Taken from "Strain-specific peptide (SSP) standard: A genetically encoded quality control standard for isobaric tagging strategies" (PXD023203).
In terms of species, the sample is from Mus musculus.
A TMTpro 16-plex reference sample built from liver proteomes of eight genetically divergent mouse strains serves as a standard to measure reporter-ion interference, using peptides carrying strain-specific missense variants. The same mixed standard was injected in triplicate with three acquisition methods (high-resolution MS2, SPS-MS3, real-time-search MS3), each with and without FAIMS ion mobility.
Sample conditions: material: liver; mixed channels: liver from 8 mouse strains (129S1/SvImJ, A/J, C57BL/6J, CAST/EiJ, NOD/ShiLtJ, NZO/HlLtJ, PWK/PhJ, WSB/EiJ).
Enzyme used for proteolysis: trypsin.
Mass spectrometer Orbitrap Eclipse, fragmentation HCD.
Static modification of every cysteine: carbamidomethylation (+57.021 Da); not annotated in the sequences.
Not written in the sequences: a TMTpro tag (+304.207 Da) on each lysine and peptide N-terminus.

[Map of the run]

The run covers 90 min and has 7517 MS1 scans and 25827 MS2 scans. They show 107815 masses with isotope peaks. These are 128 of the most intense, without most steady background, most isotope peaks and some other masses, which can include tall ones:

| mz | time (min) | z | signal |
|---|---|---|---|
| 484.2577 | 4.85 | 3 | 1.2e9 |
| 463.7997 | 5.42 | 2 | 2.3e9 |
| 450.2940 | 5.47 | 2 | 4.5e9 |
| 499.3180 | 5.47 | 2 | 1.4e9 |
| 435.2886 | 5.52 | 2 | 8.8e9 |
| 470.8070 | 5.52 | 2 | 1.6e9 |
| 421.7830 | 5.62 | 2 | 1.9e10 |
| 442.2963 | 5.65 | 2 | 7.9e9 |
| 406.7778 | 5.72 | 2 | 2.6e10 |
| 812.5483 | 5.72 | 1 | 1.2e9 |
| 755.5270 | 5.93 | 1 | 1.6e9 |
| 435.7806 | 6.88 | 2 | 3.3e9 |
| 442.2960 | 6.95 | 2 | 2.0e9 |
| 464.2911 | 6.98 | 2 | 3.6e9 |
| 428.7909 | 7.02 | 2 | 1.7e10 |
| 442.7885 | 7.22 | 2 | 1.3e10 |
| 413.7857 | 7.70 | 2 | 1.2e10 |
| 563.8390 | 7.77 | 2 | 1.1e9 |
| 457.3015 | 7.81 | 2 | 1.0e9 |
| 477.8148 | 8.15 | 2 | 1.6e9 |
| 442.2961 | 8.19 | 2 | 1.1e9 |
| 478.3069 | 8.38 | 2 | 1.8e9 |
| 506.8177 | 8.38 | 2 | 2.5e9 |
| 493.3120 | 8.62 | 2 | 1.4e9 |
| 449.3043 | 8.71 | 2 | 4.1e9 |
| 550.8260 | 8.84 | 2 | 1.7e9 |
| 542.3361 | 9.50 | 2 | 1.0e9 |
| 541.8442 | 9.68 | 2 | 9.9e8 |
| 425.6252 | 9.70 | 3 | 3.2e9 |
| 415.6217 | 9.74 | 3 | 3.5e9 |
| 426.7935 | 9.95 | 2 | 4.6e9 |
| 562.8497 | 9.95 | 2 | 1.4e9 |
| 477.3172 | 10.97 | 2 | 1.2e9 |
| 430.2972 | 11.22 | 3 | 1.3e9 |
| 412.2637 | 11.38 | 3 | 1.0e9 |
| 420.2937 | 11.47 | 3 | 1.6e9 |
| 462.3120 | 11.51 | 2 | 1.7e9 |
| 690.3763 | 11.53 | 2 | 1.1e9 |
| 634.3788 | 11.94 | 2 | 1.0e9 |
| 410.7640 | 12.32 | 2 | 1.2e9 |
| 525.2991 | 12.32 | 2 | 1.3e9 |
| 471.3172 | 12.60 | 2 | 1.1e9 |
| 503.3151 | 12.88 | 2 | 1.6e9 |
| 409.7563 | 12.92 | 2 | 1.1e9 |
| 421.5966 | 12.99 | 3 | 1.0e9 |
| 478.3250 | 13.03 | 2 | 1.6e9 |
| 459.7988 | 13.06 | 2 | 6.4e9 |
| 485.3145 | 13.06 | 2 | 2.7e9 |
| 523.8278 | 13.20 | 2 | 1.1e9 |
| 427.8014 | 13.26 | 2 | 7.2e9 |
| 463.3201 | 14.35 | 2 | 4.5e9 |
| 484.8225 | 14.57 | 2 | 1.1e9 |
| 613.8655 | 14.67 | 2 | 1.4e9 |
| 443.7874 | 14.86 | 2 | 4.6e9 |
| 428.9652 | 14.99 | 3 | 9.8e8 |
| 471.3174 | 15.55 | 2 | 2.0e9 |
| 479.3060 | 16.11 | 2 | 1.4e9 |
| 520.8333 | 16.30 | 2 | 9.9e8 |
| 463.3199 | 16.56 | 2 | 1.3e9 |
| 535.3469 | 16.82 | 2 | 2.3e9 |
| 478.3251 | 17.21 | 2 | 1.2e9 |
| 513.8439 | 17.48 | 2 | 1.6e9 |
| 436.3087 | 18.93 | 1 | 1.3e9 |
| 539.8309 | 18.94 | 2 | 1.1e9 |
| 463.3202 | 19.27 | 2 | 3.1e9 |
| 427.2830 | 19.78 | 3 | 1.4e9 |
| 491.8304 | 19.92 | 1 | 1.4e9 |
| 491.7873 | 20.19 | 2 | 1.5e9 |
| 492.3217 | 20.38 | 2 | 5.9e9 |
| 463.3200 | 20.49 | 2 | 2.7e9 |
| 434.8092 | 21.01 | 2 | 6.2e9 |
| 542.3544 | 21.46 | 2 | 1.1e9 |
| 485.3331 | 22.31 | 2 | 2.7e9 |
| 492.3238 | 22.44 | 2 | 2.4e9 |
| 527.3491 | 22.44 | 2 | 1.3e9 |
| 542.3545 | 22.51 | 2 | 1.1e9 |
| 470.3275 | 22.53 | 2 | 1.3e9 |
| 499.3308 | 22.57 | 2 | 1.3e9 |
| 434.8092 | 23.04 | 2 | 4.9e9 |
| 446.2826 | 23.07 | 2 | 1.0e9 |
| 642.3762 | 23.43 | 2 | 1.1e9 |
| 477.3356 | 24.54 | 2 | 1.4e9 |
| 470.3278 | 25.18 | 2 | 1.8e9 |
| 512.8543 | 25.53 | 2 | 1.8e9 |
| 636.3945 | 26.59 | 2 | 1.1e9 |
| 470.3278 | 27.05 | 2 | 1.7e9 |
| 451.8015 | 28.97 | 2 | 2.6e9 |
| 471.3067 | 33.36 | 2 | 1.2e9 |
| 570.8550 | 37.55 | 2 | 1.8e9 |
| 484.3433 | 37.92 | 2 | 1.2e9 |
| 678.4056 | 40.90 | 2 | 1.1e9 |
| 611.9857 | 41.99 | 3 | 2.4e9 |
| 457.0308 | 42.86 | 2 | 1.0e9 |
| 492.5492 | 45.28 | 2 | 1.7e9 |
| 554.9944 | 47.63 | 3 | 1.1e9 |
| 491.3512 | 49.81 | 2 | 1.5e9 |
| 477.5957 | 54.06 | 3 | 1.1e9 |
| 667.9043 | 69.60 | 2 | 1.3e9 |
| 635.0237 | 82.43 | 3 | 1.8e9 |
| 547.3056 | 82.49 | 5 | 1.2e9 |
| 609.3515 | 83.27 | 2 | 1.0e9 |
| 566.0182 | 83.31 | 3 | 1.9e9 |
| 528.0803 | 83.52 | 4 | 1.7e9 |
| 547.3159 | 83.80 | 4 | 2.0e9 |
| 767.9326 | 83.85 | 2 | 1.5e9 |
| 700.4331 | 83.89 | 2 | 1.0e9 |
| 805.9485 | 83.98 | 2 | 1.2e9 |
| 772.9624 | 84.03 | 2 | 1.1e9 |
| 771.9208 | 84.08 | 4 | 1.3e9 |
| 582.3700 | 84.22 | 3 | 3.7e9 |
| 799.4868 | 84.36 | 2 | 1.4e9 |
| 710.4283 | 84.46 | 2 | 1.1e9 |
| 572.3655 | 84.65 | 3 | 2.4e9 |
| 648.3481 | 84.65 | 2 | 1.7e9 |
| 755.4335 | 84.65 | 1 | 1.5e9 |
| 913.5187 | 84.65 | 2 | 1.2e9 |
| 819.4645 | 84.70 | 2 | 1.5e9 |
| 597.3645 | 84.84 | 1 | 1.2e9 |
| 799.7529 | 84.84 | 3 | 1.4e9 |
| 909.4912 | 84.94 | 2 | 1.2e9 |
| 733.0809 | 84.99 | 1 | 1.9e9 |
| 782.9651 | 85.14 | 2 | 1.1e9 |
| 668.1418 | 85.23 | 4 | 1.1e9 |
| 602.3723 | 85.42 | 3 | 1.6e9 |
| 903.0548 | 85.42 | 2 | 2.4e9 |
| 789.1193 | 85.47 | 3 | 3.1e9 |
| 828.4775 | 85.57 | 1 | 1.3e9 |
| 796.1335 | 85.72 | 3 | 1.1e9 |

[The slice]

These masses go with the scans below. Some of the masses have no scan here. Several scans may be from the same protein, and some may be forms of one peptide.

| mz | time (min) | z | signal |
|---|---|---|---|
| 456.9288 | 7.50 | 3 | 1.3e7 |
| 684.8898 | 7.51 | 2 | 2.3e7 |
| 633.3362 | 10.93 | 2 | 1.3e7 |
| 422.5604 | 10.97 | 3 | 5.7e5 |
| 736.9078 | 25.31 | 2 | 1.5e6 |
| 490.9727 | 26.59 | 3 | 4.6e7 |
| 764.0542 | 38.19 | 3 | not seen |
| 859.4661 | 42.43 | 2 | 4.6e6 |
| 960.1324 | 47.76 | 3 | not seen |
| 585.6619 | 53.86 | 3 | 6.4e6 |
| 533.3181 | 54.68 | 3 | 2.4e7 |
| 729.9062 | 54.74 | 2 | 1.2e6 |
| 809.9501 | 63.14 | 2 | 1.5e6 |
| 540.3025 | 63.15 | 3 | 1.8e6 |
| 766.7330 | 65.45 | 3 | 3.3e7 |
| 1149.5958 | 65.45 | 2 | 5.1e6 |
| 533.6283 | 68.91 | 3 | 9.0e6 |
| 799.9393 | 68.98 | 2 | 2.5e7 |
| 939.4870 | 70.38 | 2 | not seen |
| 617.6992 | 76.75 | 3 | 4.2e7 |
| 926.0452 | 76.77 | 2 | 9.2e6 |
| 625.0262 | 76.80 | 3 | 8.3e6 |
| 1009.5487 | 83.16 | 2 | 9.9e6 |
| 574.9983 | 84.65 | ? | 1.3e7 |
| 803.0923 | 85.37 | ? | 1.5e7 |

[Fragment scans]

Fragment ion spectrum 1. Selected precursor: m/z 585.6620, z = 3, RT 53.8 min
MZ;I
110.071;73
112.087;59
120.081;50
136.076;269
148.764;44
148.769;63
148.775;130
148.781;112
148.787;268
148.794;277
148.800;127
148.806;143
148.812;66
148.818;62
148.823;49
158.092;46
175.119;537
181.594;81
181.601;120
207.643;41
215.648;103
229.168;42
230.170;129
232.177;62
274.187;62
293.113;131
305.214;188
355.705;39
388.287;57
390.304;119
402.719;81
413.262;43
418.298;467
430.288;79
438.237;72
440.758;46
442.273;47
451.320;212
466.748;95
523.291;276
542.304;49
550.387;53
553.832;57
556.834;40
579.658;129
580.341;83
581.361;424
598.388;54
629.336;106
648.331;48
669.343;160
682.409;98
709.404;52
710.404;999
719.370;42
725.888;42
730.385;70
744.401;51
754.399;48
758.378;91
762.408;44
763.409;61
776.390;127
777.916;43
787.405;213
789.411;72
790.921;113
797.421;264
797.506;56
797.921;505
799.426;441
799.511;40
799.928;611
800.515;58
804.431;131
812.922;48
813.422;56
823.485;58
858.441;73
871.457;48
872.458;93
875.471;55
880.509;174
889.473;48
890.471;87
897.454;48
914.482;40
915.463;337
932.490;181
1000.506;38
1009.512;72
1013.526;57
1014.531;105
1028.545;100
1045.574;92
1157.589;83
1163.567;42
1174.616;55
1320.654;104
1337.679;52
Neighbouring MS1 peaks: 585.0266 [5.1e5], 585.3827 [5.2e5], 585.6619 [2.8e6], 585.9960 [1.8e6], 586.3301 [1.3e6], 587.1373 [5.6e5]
What each peak is: 112.09 -> imm R-NH3, 136.08 -> imm Y, 158.09 -> y1-NH3, 175.12 -> y1, 215.65 -> y3++, 293.11 -> int YE, 305.21 -> cleaved tag, 390.30 -> a1, 402.72 -> y7++, 413.26 -> y3-NH3, 418.30 -> b1, 430.29 -> y3, 438.24 -> y8++, 466.75 -> y9++, 523.29 -> y10++, 542.30 -> y4-NH3, 579.66 -> precursor-H2O+++, 581.36 -> b2, 629.34 -> y5-NH3, 669.34 -> y12++, 682.41 -> a3, 710.40 -> b3, 730.39 -> y6-NH3, 787.41 -> y7-NH3, 804.43 -> y7, 823.49 -> b4, 858.44 -> y8-NH3, 875.47 -> y8, 880.51 -> b5, 914.48 -> y9-H2O, 915.46 -> y9-NH3, 932.49 -> y9, 1028.55 -> y10-NH3, 1045.57 -> y10, 1157.59 -> y11-NH3, 1174.62 -> y11, 1320.65 -> y12-NH3, 1337.68 -> y12
Ranking:
  LYEIGAGTSEVRR | 99%
Protein: Isovaleryl-CoA dehydrogenase, mitochondrial (Ivd, Q9JHI5)

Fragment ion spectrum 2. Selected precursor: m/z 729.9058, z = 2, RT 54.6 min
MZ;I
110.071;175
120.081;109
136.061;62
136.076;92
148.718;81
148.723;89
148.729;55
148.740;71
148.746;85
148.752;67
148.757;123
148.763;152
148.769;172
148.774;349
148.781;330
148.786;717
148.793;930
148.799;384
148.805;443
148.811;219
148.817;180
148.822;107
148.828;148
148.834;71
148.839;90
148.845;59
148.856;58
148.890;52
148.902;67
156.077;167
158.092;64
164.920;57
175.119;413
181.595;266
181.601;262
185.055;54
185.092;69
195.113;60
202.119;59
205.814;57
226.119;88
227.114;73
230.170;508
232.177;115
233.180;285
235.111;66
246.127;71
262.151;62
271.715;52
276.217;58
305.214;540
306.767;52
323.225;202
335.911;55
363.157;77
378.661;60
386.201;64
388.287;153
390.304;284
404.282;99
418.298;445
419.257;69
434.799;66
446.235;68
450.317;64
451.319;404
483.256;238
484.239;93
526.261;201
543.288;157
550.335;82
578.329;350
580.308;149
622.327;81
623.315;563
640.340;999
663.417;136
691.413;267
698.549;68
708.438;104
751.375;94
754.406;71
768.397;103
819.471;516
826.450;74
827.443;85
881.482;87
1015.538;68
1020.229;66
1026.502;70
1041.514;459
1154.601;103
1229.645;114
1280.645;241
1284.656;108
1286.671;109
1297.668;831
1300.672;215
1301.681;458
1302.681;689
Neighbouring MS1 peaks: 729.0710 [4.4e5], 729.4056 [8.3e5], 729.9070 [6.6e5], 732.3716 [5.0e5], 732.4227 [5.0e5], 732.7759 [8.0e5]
What each peak is: 158.09 -> y1-NH3, 175.12 -> y1, 262.15 -> y2, 305.21 -> cleaved tag, 390.30 -> a1, 418.30 -> b1, 446.24 -> y4, 526.26 -> y5-NH3, 543.29 -> y5, 550.34 -> a2, 578.33 -> b2, 622.33 -> y6-H2O, 623.32 -> y6-NH3, 640.34 -> y6, 663.42 -> a3, 691.41 -> b3, 751.38 -> y7-NH3, 768.40 -> y7, 819.47 -> b4, 881.48 -> y8, 1041.51 -> y9
Ranking:
  ICLQPPPSSR | 99%
Protein: Valine--tRNA ligase (Vars1, Q9Z1Q9)

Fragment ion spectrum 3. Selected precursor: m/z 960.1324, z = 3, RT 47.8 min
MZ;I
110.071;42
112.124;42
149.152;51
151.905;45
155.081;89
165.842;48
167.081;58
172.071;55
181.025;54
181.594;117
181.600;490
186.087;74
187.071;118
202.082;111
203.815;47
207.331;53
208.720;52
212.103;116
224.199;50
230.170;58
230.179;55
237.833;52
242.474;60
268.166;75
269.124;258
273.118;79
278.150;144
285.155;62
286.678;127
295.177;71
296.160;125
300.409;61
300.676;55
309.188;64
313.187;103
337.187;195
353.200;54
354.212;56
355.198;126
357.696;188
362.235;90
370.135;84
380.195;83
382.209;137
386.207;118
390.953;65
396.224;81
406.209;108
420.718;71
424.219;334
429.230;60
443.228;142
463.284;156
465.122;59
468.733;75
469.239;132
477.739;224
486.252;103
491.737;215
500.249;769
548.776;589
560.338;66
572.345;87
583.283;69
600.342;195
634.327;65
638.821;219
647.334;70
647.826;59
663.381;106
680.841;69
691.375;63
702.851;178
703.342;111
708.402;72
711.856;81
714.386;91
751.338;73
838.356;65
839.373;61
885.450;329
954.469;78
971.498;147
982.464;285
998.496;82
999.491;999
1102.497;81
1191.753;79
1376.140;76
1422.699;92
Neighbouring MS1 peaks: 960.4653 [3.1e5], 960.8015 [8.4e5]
What each peak is: 110.07 -> imm H, 155.08 -> int PG, 172.07 -> int NG, 186.09 -> y2-H2O, 187.07 -> y2-NH3, 202.08 -> int NS, 212.10 -> int NP, 268.17 -> int PGL, 269.12 -> int PNG, 273.12 -> int SGQ, 278.15 -> int PPT-H2O, 285.16 -> int NGL, 296.16 -> int PPT, 300.68 -> b3++, 355.20 -> int PGLS, 357.70 -> b4++, 362.24 -> b1, 382.21 -> int PNGL, 386.21 -> b5++, 396.22 -> int QPGL, 424.22 -> int PPTQ, 443.23 -> b6++, 463.28 -> b2, 491.74 -> b7-NH3++, 500.25 -> b7++, 548.78 -> b8++, 572.35 -> a3, 583.28 -> int PNGLNS, 600.34 -> b3, 638.82 -> b10-H2O++, 647.83 -> b10++, 702.85 -> b11-H2O++, 703.34 -> b11-NH3++, 711.86 -> b11++, 714.39 -> b4, 885.45 -> b6, 971.50 -> a7, 982.46 -> b7-NH3, 999.49 -> b7, 1102.50 -> y11, 1422.70 -> b11
Ranking:
  GTHNGNNPPTQPGLSPNGLNSGQMAN | 90%
Protein: Hepatic sodium/bile acid cotransporter (Slc10a1, O08705)

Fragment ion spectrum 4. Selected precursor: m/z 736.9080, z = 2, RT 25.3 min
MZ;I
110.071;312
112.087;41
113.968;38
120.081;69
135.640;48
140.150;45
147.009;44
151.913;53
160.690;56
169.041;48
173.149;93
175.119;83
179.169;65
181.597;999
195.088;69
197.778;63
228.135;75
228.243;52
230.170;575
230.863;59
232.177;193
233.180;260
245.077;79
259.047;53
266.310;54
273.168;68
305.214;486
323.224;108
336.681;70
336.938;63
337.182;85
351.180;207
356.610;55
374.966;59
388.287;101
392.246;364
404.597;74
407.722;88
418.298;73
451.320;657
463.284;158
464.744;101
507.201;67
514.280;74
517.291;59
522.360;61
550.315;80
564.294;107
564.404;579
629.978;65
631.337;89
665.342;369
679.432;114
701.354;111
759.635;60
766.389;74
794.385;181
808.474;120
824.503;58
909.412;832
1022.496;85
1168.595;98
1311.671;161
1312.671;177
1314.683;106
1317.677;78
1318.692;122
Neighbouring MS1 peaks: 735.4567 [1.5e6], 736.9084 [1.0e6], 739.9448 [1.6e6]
What each peak is: 305.21 -> cleaved tag, 392.25 -> b1, 451.32 -> y1, 463.28 -> b2, 550.32 -> b3, 564.40 -> y2, 665.34 -> b4, 679.43 -> y3, 766.39 -> a5, 794.39 -> b5, 808.47 -> y4, 909.41 -> b6, 1022.50 -> b7
Ranking:
  SASDEDLK | 99%
Protein: DnaJ homolog subfamily B member 12 (Dnajb12, Q9QYI4)

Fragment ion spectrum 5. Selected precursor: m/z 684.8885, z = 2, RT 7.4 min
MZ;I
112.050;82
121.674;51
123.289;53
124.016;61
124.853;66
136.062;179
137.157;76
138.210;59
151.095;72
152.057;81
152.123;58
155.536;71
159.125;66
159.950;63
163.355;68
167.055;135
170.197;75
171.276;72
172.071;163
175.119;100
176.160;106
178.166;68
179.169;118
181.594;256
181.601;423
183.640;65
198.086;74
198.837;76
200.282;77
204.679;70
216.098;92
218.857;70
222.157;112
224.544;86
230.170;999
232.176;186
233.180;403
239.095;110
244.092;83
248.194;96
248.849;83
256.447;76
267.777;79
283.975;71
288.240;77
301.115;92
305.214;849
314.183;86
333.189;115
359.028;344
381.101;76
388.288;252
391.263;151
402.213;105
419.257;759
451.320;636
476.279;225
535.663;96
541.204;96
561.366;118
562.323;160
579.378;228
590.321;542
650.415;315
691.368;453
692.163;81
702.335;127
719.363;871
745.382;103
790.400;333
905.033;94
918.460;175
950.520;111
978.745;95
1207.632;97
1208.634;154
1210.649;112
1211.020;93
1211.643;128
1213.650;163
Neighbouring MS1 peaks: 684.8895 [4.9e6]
What each peak is: 301.12 -> int GNE, 305.21 -> cleaved tag, 391.26 -> a1, 419.26 -> b1, 451.32 -> y1, 476.28 -> b2, 561.37 -> y2-H2O, 562.32 -> a3, 579.38 -> y2, 590.32 -> b3, 650.42 -> y3, 691.37 -> a4, 702.34 -> b4-NH3, 719.36 -> b4, 790.40 -> b5, 918.46 -> b6, 950.52 -> y6
Ranking:
  NGNEAQK | 99%
Protein: Isovaleryl-CoA dehydrogenase, mitochondrial (Ivd, Q9JHI5)

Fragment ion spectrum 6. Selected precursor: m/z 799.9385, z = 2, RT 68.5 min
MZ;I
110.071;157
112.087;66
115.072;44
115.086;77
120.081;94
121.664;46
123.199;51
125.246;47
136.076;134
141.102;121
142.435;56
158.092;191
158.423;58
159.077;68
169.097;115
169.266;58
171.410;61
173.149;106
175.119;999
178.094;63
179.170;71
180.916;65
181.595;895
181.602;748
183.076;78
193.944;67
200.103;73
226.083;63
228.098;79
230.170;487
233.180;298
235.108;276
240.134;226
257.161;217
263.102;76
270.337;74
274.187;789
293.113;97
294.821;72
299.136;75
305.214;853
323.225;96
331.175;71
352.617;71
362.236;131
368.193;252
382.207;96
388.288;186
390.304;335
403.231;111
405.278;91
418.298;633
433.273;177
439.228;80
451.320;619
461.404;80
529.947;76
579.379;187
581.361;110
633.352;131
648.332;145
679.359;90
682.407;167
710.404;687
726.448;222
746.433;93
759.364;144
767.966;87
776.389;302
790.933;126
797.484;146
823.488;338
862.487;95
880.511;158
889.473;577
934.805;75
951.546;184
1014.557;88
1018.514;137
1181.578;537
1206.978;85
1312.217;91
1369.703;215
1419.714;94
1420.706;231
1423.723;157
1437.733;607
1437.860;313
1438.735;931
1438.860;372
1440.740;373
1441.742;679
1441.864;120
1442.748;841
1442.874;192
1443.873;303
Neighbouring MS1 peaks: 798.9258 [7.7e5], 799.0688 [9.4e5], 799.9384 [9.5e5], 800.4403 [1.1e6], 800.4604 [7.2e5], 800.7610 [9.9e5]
Against scan 1, this peptide measures about 156.10 Da lighter. Shared peaks include scan 1's b1, b2, b3, b4, b5 and y1. Shifted by that mass: scan 1's y3 to 274.19 (y2 here), y7 to 648.33 (y6 here), y9 to 776.39 (y8 here), y10 to 889.47 (y9 here), y11 to 1018.51 (y10 here).
What each peak is: 112.09 -> imm R-NH3, 136.08 -> imm Y, 158.09 -> y1-NH3, 175.12 -> y1, 257.16 -> y2-NH3, 274.19 -> y2, 305.21 -> cleaved tag, 390.30 -> a1, 403.23 -> y3, 418.30 -> b1, 581.36 -> b2, 648.33 -> y6, 682.41 -> a3, 710.40 -> b3, 759.36 -> y8-NH3, 776.39 -> y8, 790.93 -> precursor-H2O++, 823.49 -> b4, 880.51 -> b5, 889.47 -> y9, 951.55 -> b6, 1018.51 -> y10, 1181.58 -> y11
Ranking:
  LYEIGAGTSEVR | 99%
Protein: Isovaleryl-CoA dehydrogenase, mitochondrial (Ivd, Q9JHI5)

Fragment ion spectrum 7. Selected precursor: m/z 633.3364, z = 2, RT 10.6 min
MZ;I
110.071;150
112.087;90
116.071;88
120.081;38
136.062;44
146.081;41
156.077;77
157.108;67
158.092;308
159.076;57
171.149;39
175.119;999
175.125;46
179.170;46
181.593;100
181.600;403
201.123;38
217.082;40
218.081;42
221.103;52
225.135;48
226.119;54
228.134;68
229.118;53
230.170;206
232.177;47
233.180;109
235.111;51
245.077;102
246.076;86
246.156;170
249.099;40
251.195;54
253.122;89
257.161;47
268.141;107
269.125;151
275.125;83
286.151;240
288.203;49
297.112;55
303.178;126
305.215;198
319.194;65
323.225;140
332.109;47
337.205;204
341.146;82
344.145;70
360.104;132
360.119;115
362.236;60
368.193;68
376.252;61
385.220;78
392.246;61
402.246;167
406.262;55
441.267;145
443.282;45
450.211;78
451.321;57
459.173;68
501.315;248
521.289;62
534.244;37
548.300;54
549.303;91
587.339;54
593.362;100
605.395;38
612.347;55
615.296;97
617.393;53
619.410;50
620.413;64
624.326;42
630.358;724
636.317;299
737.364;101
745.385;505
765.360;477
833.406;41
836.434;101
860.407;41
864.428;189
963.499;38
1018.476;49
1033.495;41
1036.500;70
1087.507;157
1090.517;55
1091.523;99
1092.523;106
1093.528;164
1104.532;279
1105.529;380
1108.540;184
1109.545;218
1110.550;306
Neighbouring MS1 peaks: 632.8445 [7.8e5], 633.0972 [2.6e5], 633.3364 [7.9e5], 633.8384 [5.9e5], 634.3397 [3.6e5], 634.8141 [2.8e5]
What each peak is: 112.09 -> imm R-NH3, 157.11 -> y1-H2O, 158.09 -> y1-NH3, 175.12 -> y1, 286.15 -> y2-NH3, 303.18 -> y2, 305.22 -> cleaved tag, 344.15 -> int DEV, 360.10 -> int DDE, 385.22 -> y3-NH3, 402.25 -> y3, 406.26 -> b1, 459.17 -> int DDEV, 501.32 -> y4, 521.29 -> b2, 612.35 -> y5-H2O, 624.33 -> precursor-H2O++, 630.36 -> y5, 636.32 -> b3, 737.36 -> a4, 745.39 -> y6, 765.36 -> b4, 836.43 -> a5, 860.41 -> y7, 864.43 -> b5, 963.50 -> b6
Ranking:
  TDDEVVQR | 99%
Protein: Endoplasmin (Hsp90b1, P08113)

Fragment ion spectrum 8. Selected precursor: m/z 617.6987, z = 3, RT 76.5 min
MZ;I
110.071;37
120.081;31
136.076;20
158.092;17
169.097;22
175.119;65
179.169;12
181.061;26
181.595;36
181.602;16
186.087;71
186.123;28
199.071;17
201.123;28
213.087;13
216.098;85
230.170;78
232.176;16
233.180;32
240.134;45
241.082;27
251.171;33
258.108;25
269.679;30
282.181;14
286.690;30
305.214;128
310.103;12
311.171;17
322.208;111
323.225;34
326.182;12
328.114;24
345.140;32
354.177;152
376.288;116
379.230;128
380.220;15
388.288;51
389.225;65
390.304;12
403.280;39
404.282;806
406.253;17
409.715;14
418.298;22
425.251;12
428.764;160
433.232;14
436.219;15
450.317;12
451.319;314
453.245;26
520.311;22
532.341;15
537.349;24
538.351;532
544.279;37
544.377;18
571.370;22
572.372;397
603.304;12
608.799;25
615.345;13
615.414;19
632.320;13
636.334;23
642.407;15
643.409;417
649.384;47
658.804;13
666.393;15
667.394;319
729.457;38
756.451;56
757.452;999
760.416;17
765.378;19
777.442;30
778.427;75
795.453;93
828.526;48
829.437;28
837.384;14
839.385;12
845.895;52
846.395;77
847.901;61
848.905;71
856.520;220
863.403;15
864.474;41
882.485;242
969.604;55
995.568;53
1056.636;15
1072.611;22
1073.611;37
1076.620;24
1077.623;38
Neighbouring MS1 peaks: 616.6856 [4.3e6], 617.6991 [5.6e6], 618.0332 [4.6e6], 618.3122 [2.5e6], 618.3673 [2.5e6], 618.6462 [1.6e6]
What each peak is: 158.09 -> int AN-CO, 169.10 -> int PA, 186.09 -> int AN, 201.12 -> int LS, 216.10 -> int SQ, 240.13 -> int PAA, 258.11 -> int QE, 269.68 -> y2++, 305.21 -> cleaved tag, 345.14 -> int SQE, 354.18 -> int PAAN, 376.29 -> a1, 389.23 -> y4-H2O++, 404.28 -> b1, 433.23 -> y5-NH3++, 451.32 -> y1, 453.25 -> int PAANV, 538.35 -> y2, 544.38 -> a3, 572.37 -> b3, 615.41 -> a4, 643.41 -> b4, 649.38 -> y3-H2O, 667.39 -> y3, 729.46 -> a5, 757.45 -> b5, 777.44 -> y4-H2O, 778.43 -> y4-NH3, 795.45 -> y4, 828.53 -> a6, 856.52 -> b6, 864.47 -> y5-H2O, 882.49 -> y5, 969.60 -> b7, 995.57 -> y6, 1056.64 -> b8, 1076.62 -> y7-H2O
Ranking:
  VPAANVLSQESK | 99%
Protein: Isovaleryl-CoA dehydrogenase, mitochondrial (Ivd, Q9JHI5)

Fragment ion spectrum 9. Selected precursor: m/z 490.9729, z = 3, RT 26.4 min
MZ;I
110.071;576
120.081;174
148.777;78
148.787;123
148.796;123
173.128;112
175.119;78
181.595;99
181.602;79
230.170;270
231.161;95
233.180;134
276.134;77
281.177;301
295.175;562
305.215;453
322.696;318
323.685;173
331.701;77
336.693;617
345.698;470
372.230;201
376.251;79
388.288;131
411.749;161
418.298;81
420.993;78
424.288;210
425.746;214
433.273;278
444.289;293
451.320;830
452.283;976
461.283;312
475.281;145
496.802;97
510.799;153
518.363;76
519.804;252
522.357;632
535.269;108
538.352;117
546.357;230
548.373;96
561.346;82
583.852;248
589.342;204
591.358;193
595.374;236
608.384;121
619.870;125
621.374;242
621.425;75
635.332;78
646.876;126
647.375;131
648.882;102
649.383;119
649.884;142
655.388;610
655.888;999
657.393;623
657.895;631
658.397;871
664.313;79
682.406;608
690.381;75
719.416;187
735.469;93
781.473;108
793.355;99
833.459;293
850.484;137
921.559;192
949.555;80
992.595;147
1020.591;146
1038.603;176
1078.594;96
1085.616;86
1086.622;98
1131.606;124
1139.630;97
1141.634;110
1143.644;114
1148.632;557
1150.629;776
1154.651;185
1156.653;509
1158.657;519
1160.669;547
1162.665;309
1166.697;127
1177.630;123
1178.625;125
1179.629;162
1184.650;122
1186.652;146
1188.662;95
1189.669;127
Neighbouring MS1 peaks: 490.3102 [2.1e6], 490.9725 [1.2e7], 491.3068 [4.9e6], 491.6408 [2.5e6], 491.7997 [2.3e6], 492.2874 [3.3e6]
What each peak is: 120.08 -> imm F, 231.16 -> b1++, 305.22 -> cleaved tag, 425.75 -> b4++, 451.32 -> y1, 475.28 -> b5++, 510.80 -> b6++, 522.36 -> y2, 591.36 -> b2-NH3, 608.38 -> b2, 621.43 -> y3, 719.42 -> b3-NH3, 735.47 -> y4, 833.46 -> b4-NH3, 850.48 -> b4, 921.56 -> a5, 949.56 -> b5, 992.60 -> a6, 1020.59 -> b6
Ranking:
  RFQNVAK | 90%
Protein: Endoplasmin (Hsp90b1, P08113)

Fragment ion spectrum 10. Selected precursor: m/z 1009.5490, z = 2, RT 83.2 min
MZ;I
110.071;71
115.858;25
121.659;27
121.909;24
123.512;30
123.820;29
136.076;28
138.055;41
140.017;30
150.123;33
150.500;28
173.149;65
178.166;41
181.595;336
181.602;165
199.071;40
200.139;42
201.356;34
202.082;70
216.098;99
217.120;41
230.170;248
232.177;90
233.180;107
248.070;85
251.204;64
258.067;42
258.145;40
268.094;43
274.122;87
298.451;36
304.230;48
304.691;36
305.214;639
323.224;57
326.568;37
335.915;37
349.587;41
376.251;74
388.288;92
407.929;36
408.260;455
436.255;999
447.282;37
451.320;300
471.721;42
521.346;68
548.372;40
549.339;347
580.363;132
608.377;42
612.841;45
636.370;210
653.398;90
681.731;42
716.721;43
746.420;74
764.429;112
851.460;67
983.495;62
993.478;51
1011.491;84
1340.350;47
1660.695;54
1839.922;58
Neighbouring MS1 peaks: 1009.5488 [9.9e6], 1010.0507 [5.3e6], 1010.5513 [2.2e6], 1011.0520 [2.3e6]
What each peak is: 202.08 -> int SN, 216.10 -> int SQ, 248.07 -> int SC, 274.12 -> int CL, 305.21 -> cleaved tag, 408.26 -> a1, 436.26 -> b1, 451.32 -> y1, 521.35 -> a2, 549.34 -> b2, 580.36 -> y2, 608.38 -> a3, 636.37 -> b3, 746.42 -> b4-H2O, 764.43 -> b4, 851.46 -> b5, 983.50 -> a6, 993.48 -> b6-H2O, 1011.49 -> b6
Ranking:
  MISQSCLSNIEK | 99%
Protein: Sulfotransferase 2A8 (Sult2a8, Q8BGL3)

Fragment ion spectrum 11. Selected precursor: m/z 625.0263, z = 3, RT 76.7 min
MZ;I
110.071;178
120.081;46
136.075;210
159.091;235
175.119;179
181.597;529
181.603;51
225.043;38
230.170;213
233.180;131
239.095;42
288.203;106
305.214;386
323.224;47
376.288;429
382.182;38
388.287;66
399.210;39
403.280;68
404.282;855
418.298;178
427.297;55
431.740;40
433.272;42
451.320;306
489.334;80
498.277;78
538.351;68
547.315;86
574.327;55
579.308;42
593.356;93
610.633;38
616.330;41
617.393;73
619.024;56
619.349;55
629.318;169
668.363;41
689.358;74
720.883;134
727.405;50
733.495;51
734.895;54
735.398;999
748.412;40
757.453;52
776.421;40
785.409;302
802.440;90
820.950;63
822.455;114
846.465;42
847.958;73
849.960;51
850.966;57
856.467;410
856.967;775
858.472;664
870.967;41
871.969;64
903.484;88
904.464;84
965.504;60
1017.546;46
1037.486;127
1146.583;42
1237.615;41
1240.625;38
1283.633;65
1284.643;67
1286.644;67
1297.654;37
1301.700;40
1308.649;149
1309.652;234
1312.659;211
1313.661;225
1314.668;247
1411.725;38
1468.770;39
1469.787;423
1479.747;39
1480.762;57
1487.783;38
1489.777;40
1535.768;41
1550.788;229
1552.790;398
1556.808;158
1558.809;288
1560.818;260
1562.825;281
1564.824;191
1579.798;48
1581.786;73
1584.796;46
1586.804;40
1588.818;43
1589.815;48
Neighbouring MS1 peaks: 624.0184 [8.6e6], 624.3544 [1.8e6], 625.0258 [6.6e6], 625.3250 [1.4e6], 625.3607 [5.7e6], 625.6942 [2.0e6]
Against scan 8, this peptide measures about 21.98 Da heavier. Recurring here: that scan's b1, b5, y1 and y2. Shifted by that mass: scan 8's y5 to 904.46, y6 to 1017.55.
What each peak is: 305.21 -> cleaved tag, 376.29 -> a1, 404.28 -> b1, 451.32 -> y1, 538.35 -> y2, 619.02 -> precursor-H2O+++, 619.35 -> precursor-NH3+++, 735.40 -> y11++, 757.45 -> b5, 904.46 -> y5, 1017.55 -> y6, 1301.70 -> y9, 1469.79 -> y11
Ranking:
  VPAANVLSQESK and a sodium ion in place of a proton (+21.982 Da), position not fixed by the fragments | 90%
Protein: Isovaleryl-CoA dehydrogenase, mitochondrial (Ivd, Q9JHI5)

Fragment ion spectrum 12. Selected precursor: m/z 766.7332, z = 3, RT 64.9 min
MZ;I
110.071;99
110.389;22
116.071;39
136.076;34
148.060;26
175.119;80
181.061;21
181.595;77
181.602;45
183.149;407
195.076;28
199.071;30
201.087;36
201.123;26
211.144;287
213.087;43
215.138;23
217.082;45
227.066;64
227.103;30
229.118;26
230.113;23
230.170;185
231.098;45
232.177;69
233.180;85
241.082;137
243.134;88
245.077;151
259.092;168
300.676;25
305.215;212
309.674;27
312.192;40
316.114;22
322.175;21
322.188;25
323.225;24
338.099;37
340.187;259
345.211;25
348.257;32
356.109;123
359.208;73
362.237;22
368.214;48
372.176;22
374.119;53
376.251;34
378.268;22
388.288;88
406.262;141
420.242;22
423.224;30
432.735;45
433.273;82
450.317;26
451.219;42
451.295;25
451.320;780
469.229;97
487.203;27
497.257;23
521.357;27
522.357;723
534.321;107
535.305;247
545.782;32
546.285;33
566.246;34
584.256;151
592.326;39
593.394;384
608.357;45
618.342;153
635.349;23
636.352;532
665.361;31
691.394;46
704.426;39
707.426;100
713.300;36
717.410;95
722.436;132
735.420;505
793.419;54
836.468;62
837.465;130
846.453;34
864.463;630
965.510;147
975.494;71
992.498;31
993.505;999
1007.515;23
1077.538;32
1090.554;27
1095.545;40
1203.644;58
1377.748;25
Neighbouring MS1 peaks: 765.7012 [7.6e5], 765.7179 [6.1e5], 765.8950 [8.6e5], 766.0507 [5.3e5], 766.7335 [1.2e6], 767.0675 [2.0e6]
What each peak is: 183.15 -> int PL-CO, 201.09 -> int EA, 201.12 -> int TV, 211.14 -> int PL, 213.09 -> int ET-H2O, 215.14 -> int LE-CO, 217.08 -> int ED-CO, 227.07 -> int ED-H2O, 227.10 -> int EP, 229.12 -> int VE, 231.10 -> int ET, 241.08 -> int EE-H2O, 243.13 -> int LE, 245.08 -> int ED, 259.09 -> int EE, 305.22 -> cleaved tag, 316.11 -> int DEA, 322.18 -> int EPL-H2O, 340.19 -> int EPL, 356.11 -> int EED-H2O, 372.18 -> int LEE, 374.12 -> int EED, 378.27 -> a1, 406.26 -> b1, 451.32 -> y1, 469.23 -> int EEPL, 487.20 -> int LEED, 522.36 -> y2, 535.31 -> b2, 584.26 -> int PLEED, 593.39 -> y3, 608.36 -> a3, 618.34 -> b3-H2O, 636.35 -> b3, 704.43 -> y4-H2O, 707.43 -> a4, 713.30 -> int PLEEDE, 717.41 -> b4-H2O, 722.44 -> y4, 735.42 -> b4, 836.47 -> a5, 837.47 -> y5, 846.45 -> b5-H2O, 864.46 -> b5, 965.51 -> a6, 975.49 -> b6-H2O, 993.51 -> b6, 1077.54 -> y7-H2O, 1090.55 -> b7, 1095.55 -> y7, 1203.64 -> b8
Ranking:
  TETVEEPLEEDEAAK | 99%
Protein: Endoplasmin (Hsp90b1, P08113)

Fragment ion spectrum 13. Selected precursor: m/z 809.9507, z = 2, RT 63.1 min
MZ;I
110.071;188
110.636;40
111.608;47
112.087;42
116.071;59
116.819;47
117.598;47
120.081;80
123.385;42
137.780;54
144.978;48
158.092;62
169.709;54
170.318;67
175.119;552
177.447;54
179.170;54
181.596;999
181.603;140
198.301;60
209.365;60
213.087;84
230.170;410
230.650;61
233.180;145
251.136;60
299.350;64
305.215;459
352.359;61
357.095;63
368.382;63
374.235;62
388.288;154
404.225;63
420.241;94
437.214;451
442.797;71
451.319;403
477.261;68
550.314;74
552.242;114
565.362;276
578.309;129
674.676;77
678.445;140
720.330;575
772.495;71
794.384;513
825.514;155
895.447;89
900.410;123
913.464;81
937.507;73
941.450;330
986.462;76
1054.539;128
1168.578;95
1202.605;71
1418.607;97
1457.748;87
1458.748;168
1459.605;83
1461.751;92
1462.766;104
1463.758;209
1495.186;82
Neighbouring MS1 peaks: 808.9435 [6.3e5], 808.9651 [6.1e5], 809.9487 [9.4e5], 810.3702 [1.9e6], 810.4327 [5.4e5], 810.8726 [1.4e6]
What each peak is: 120.08 -> imm F, 305.22 -> cleaved tag, 420.24 -> b1, 451.32 -> y1, 477.26 -> b2, 550.31 -> a3, 565.36 -> y2, 578.31 -> b3, 678.45 -> y3, 794.38 -> b5, 825.51 -> y4, 913.46 -> a6, 941.45 -> b6, 1054.54 -> b7, 1168.58 -> b8
Ranking:
  S[Formyl]GTSEFLNK | 90%
Protein: Endoplasmin (Hsp90b1, P08113)

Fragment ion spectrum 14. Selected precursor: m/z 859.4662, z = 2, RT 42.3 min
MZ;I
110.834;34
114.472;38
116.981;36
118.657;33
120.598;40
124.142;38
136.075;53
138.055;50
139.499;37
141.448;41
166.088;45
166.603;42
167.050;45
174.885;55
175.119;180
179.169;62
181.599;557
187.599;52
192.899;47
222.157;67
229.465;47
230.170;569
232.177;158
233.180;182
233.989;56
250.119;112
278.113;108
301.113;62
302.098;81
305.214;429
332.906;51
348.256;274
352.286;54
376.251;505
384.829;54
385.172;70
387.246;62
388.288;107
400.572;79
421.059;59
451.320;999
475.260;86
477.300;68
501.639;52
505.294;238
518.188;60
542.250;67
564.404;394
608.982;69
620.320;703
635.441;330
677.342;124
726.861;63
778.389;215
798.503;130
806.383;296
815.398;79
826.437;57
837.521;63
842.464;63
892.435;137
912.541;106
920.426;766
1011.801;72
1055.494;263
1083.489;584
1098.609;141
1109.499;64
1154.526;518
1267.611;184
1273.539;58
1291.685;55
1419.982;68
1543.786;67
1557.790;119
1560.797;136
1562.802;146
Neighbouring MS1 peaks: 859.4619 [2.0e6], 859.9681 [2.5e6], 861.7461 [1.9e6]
What each peak is: 136.08 -> imm Y, 250.12 -> int NY-CO, 278.11 -> int NY, 301.11 -> int GEN, 302.10 -> int EDG, 305.21 -> cleaved tag, 348.26 -> a1, 376.25 -> b1, 451.32 -> y1, 477.30 -> a2, 505.29 -> b2, 564.40 -> y2, 620.32 -> b3, 635.44 -> y3, 677.34 -> b4, 778.39 -> a5, 798.50 -> y4, 806.38 -> b5, 892.44 -> a6, 912.54 -> y5, 920.43 -> b6, 1055.49 -> a7, 1083.49 -> b7, 1098.61 -> y7, 1154.53 -> b8, 1267.61 -> b9
Ranking:
  AEDGENYAIK | 99%
Protein: Tubulin-specific chaperone A (Tbca, P48428)

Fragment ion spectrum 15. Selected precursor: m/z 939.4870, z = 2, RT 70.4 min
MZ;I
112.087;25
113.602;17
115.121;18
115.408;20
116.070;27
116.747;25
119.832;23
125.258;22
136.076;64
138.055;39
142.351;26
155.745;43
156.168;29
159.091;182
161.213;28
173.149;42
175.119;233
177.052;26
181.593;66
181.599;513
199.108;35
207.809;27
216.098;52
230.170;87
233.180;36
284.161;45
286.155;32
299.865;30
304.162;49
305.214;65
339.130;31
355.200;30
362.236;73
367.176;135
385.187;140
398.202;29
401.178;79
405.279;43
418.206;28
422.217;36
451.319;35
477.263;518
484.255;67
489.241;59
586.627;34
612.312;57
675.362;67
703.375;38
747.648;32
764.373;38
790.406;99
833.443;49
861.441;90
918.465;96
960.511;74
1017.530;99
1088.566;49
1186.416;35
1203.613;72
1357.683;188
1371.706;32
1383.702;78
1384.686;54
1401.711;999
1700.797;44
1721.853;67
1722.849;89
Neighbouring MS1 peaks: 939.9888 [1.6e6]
What each peak is: 112.09 -> imm R-NH3, 159.09 -> imm W, 175.12 -> y1, 199.11 -> int PT, 216.10 -> int QS, 286.16 -> int WV, 304.16 -> y2, 305.21 -> cleaved tag, 362.24 -> b1, 367.18 -> int PTW-H2O, 385.19 -> int PTW, 401.18 -> y3-NH3, 418.21 -> y3, 477.26 -> b2, 484.26 -> int PTWV, 489.24 -> y4, 612.31 -> int PTWVQ, 675.36 -> b4, 703.38 -> y6, 790.41 -> y7, 833.44 -> a5, 861.44 -> b5, 918.47 -> y8, 960.51 -> b6, 1017.53 -> y9, 1088.57 -> b7, 1203.61 -> y10, 1383.70 -> y12-H2O, 1384.69 -> y12-NH3, 1401.71 -> y12
Ranking:
  GDPTWVQSTIANER | 99%
Protein: Sulfotransferase 2A8 (Sult2a8, Q8BGL3)

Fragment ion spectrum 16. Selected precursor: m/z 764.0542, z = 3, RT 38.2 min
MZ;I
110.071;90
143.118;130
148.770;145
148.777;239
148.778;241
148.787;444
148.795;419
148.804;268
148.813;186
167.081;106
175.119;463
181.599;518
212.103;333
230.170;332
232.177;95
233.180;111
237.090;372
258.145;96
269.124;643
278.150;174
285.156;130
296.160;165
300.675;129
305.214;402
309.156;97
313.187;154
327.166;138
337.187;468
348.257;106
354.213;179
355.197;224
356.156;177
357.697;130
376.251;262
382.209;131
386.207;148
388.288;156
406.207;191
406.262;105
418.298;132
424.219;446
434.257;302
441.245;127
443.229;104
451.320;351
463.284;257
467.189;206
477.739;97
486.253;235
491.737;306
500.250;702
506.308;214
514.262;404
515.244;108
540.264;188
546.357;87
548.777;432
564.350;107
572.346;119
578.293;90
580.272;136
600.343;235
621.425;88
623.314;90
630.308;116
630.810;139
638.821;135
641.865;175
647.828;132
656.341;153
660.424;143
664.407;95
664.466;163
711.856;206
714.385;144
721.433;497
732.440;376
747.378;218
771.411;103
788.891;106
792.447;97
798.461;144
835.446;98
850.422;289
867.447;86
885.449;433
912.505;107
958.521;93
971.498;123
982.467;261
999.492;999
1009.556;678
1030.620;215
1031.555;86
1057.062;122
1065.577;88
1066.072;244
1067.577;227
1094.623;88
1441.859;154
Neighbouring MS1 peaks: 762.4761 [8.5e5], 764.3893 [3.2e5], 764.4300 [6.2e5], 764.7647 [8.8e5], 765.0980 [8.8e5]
Relative to scan 3, the neutral mass is about 588.23 Da lighter. Recurring here: scan 3's b5++, b6, b6++, b7, b7++, b8++, b10++ and b11++. Moved by the same mass: that scan's y11 to 514.26 (y5 here).
What each peak is: 110.07 -> imm H, 258.15 -> int GLS, 269.12 -> int PNG, 278.15 -> int PPT-H2O, 285.16 -> y3-H2O, 296.16 -> int PPT, 300.68 -> b3++, 305.21 -> cleaved tag, 309.16 -> int NPP, 327.17 -> int PTQ, 355.20 -> int PGLS, 356.16 -> int SPNG, 357.70 -> b4++, 382.21 -> int PNGL, 386.21 -> b5++, 424.22 -> int PPTQ, 443.23 -> b6++, 463.28 -> b2, 491.74 -> b7-NH3++, 500.25 -> b7++, 514.26 -> y5, 540.26 -> b8-NH3++, 548.78 -> b8++, 572.35 -> a3, 578.29 -> int PPTQPG, 600.34 -> b3, 638.82 -> b10-H2O++, 647.83 -> b10++, 711.86 -> b11++, 714.39 -> b4, 771.41 -> b5, 788.89 -> b13++, 867.45 -> b6-H2O, 885.45 -> b6, 971.50 -> a7, 982.47 -> b7-NH3, 999.49 -> b7
Ranking:
  GTHNGNNPPTQPGLSPNGLN | 98%
Protein: Hepatic sodium/bile acid cotransporter (Slc10a1, O08705)

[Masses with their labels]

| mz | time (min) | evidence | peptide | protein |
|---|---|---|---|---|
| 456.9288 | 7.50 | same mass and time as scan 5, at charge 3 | NGNEAQK | Ivd |
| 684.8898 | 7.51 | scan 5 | NGNEAQK | Ivd |
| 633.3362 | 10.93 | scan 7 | TDDEVVQR | Hsp90b1 |
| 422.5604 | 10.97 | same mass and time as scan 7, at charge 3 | TDDEVVQR | Hsp90b1 |
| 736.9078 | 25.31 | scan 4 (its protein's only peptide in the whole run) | SASDEDLK | Dnajb12 (rests on one peptide) |
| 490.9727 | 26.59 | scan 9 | RFQNVAK | Hsp90b1 |
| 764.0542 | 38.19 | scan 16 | GTHNGNNPPTQPGLSPNGLN | Slc10a1 |
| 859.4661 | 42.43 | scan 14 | AEDGENYAIK | Tbca |
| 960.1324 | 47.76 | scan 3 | GTHNGNNPPTQPGLSPNGLNSGQMAN | Slc10a1 |
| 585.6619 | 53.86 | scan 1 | LYEIGAGTSEVRR | Ivd |
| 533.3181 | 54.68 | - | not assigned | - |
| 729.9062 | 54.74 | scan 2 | ICLQPPPSSR | Vars1 |
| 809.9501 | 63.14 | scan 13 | S[Formyl]GTSEFLNK | Hsp90b1 |
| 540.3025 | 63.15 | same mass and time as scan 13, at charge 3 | S[Formyl]GTSEFLNK | Hsp90b1 |
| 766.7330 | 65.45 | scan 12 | TETVEEPLEEDEAAK | Hsp90b1 |
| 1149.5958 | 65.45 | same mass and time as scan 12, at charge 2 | TETVEEPLEEDEAAK | Hsp90b1 |
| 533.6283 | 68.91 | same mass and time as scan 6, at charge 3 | LYEIGAGTSEVR | Ivd |
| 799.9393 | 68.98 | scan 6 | LYEIGAGTSEVR | Ivd |
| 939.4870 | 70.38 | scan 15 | GDPTWVQSTIANER | Sult2a8 |
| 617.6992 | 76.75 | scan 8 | VPAANVLSQESK | Ivd |
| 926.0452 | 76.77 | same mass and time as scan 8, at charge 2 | VPAANVLSQESK | Ivd |
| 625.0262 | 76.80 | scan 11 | VPAANVLSQESK plus a sodium ion in place of a proton (+21.982 Da), site not determined | Ivd |
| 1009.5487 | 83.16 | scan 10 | MISQSCLSNIEK | Sult2a8 |
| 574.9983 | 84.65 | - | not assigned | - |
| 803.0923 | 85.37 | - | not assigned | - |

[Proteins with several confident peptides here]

- Scans 1, 5, 6, 8 and 11: 4 peptides of Isovaleryl-CoA dehydrogenase, mitochondrial (Ivd, Q9JHI5). These scans cover residues 141-147, 261-272 and 400-412 of its 424 residues.
- Scans 3 and 16: 2 peptides of Hepatic sodium/bile acid cotransporter (Slc10a1, O08705). These scans cover residues 337-362 of its 362 residues.
- Scans 7, 9, 12 and 13: 4 peptides of Endoplasmin (Hsp90b1, P08113). These scans cover residues 44-51, 169-177, 286-300 and 587-593 of its 802 residues.
- Scans 10 and 15: 2 peptides of Sulfotransferase 2A8 (Sult2a8, Q8BGL3). These scans cover residues 61-74 and 227-238 of its 282 residues.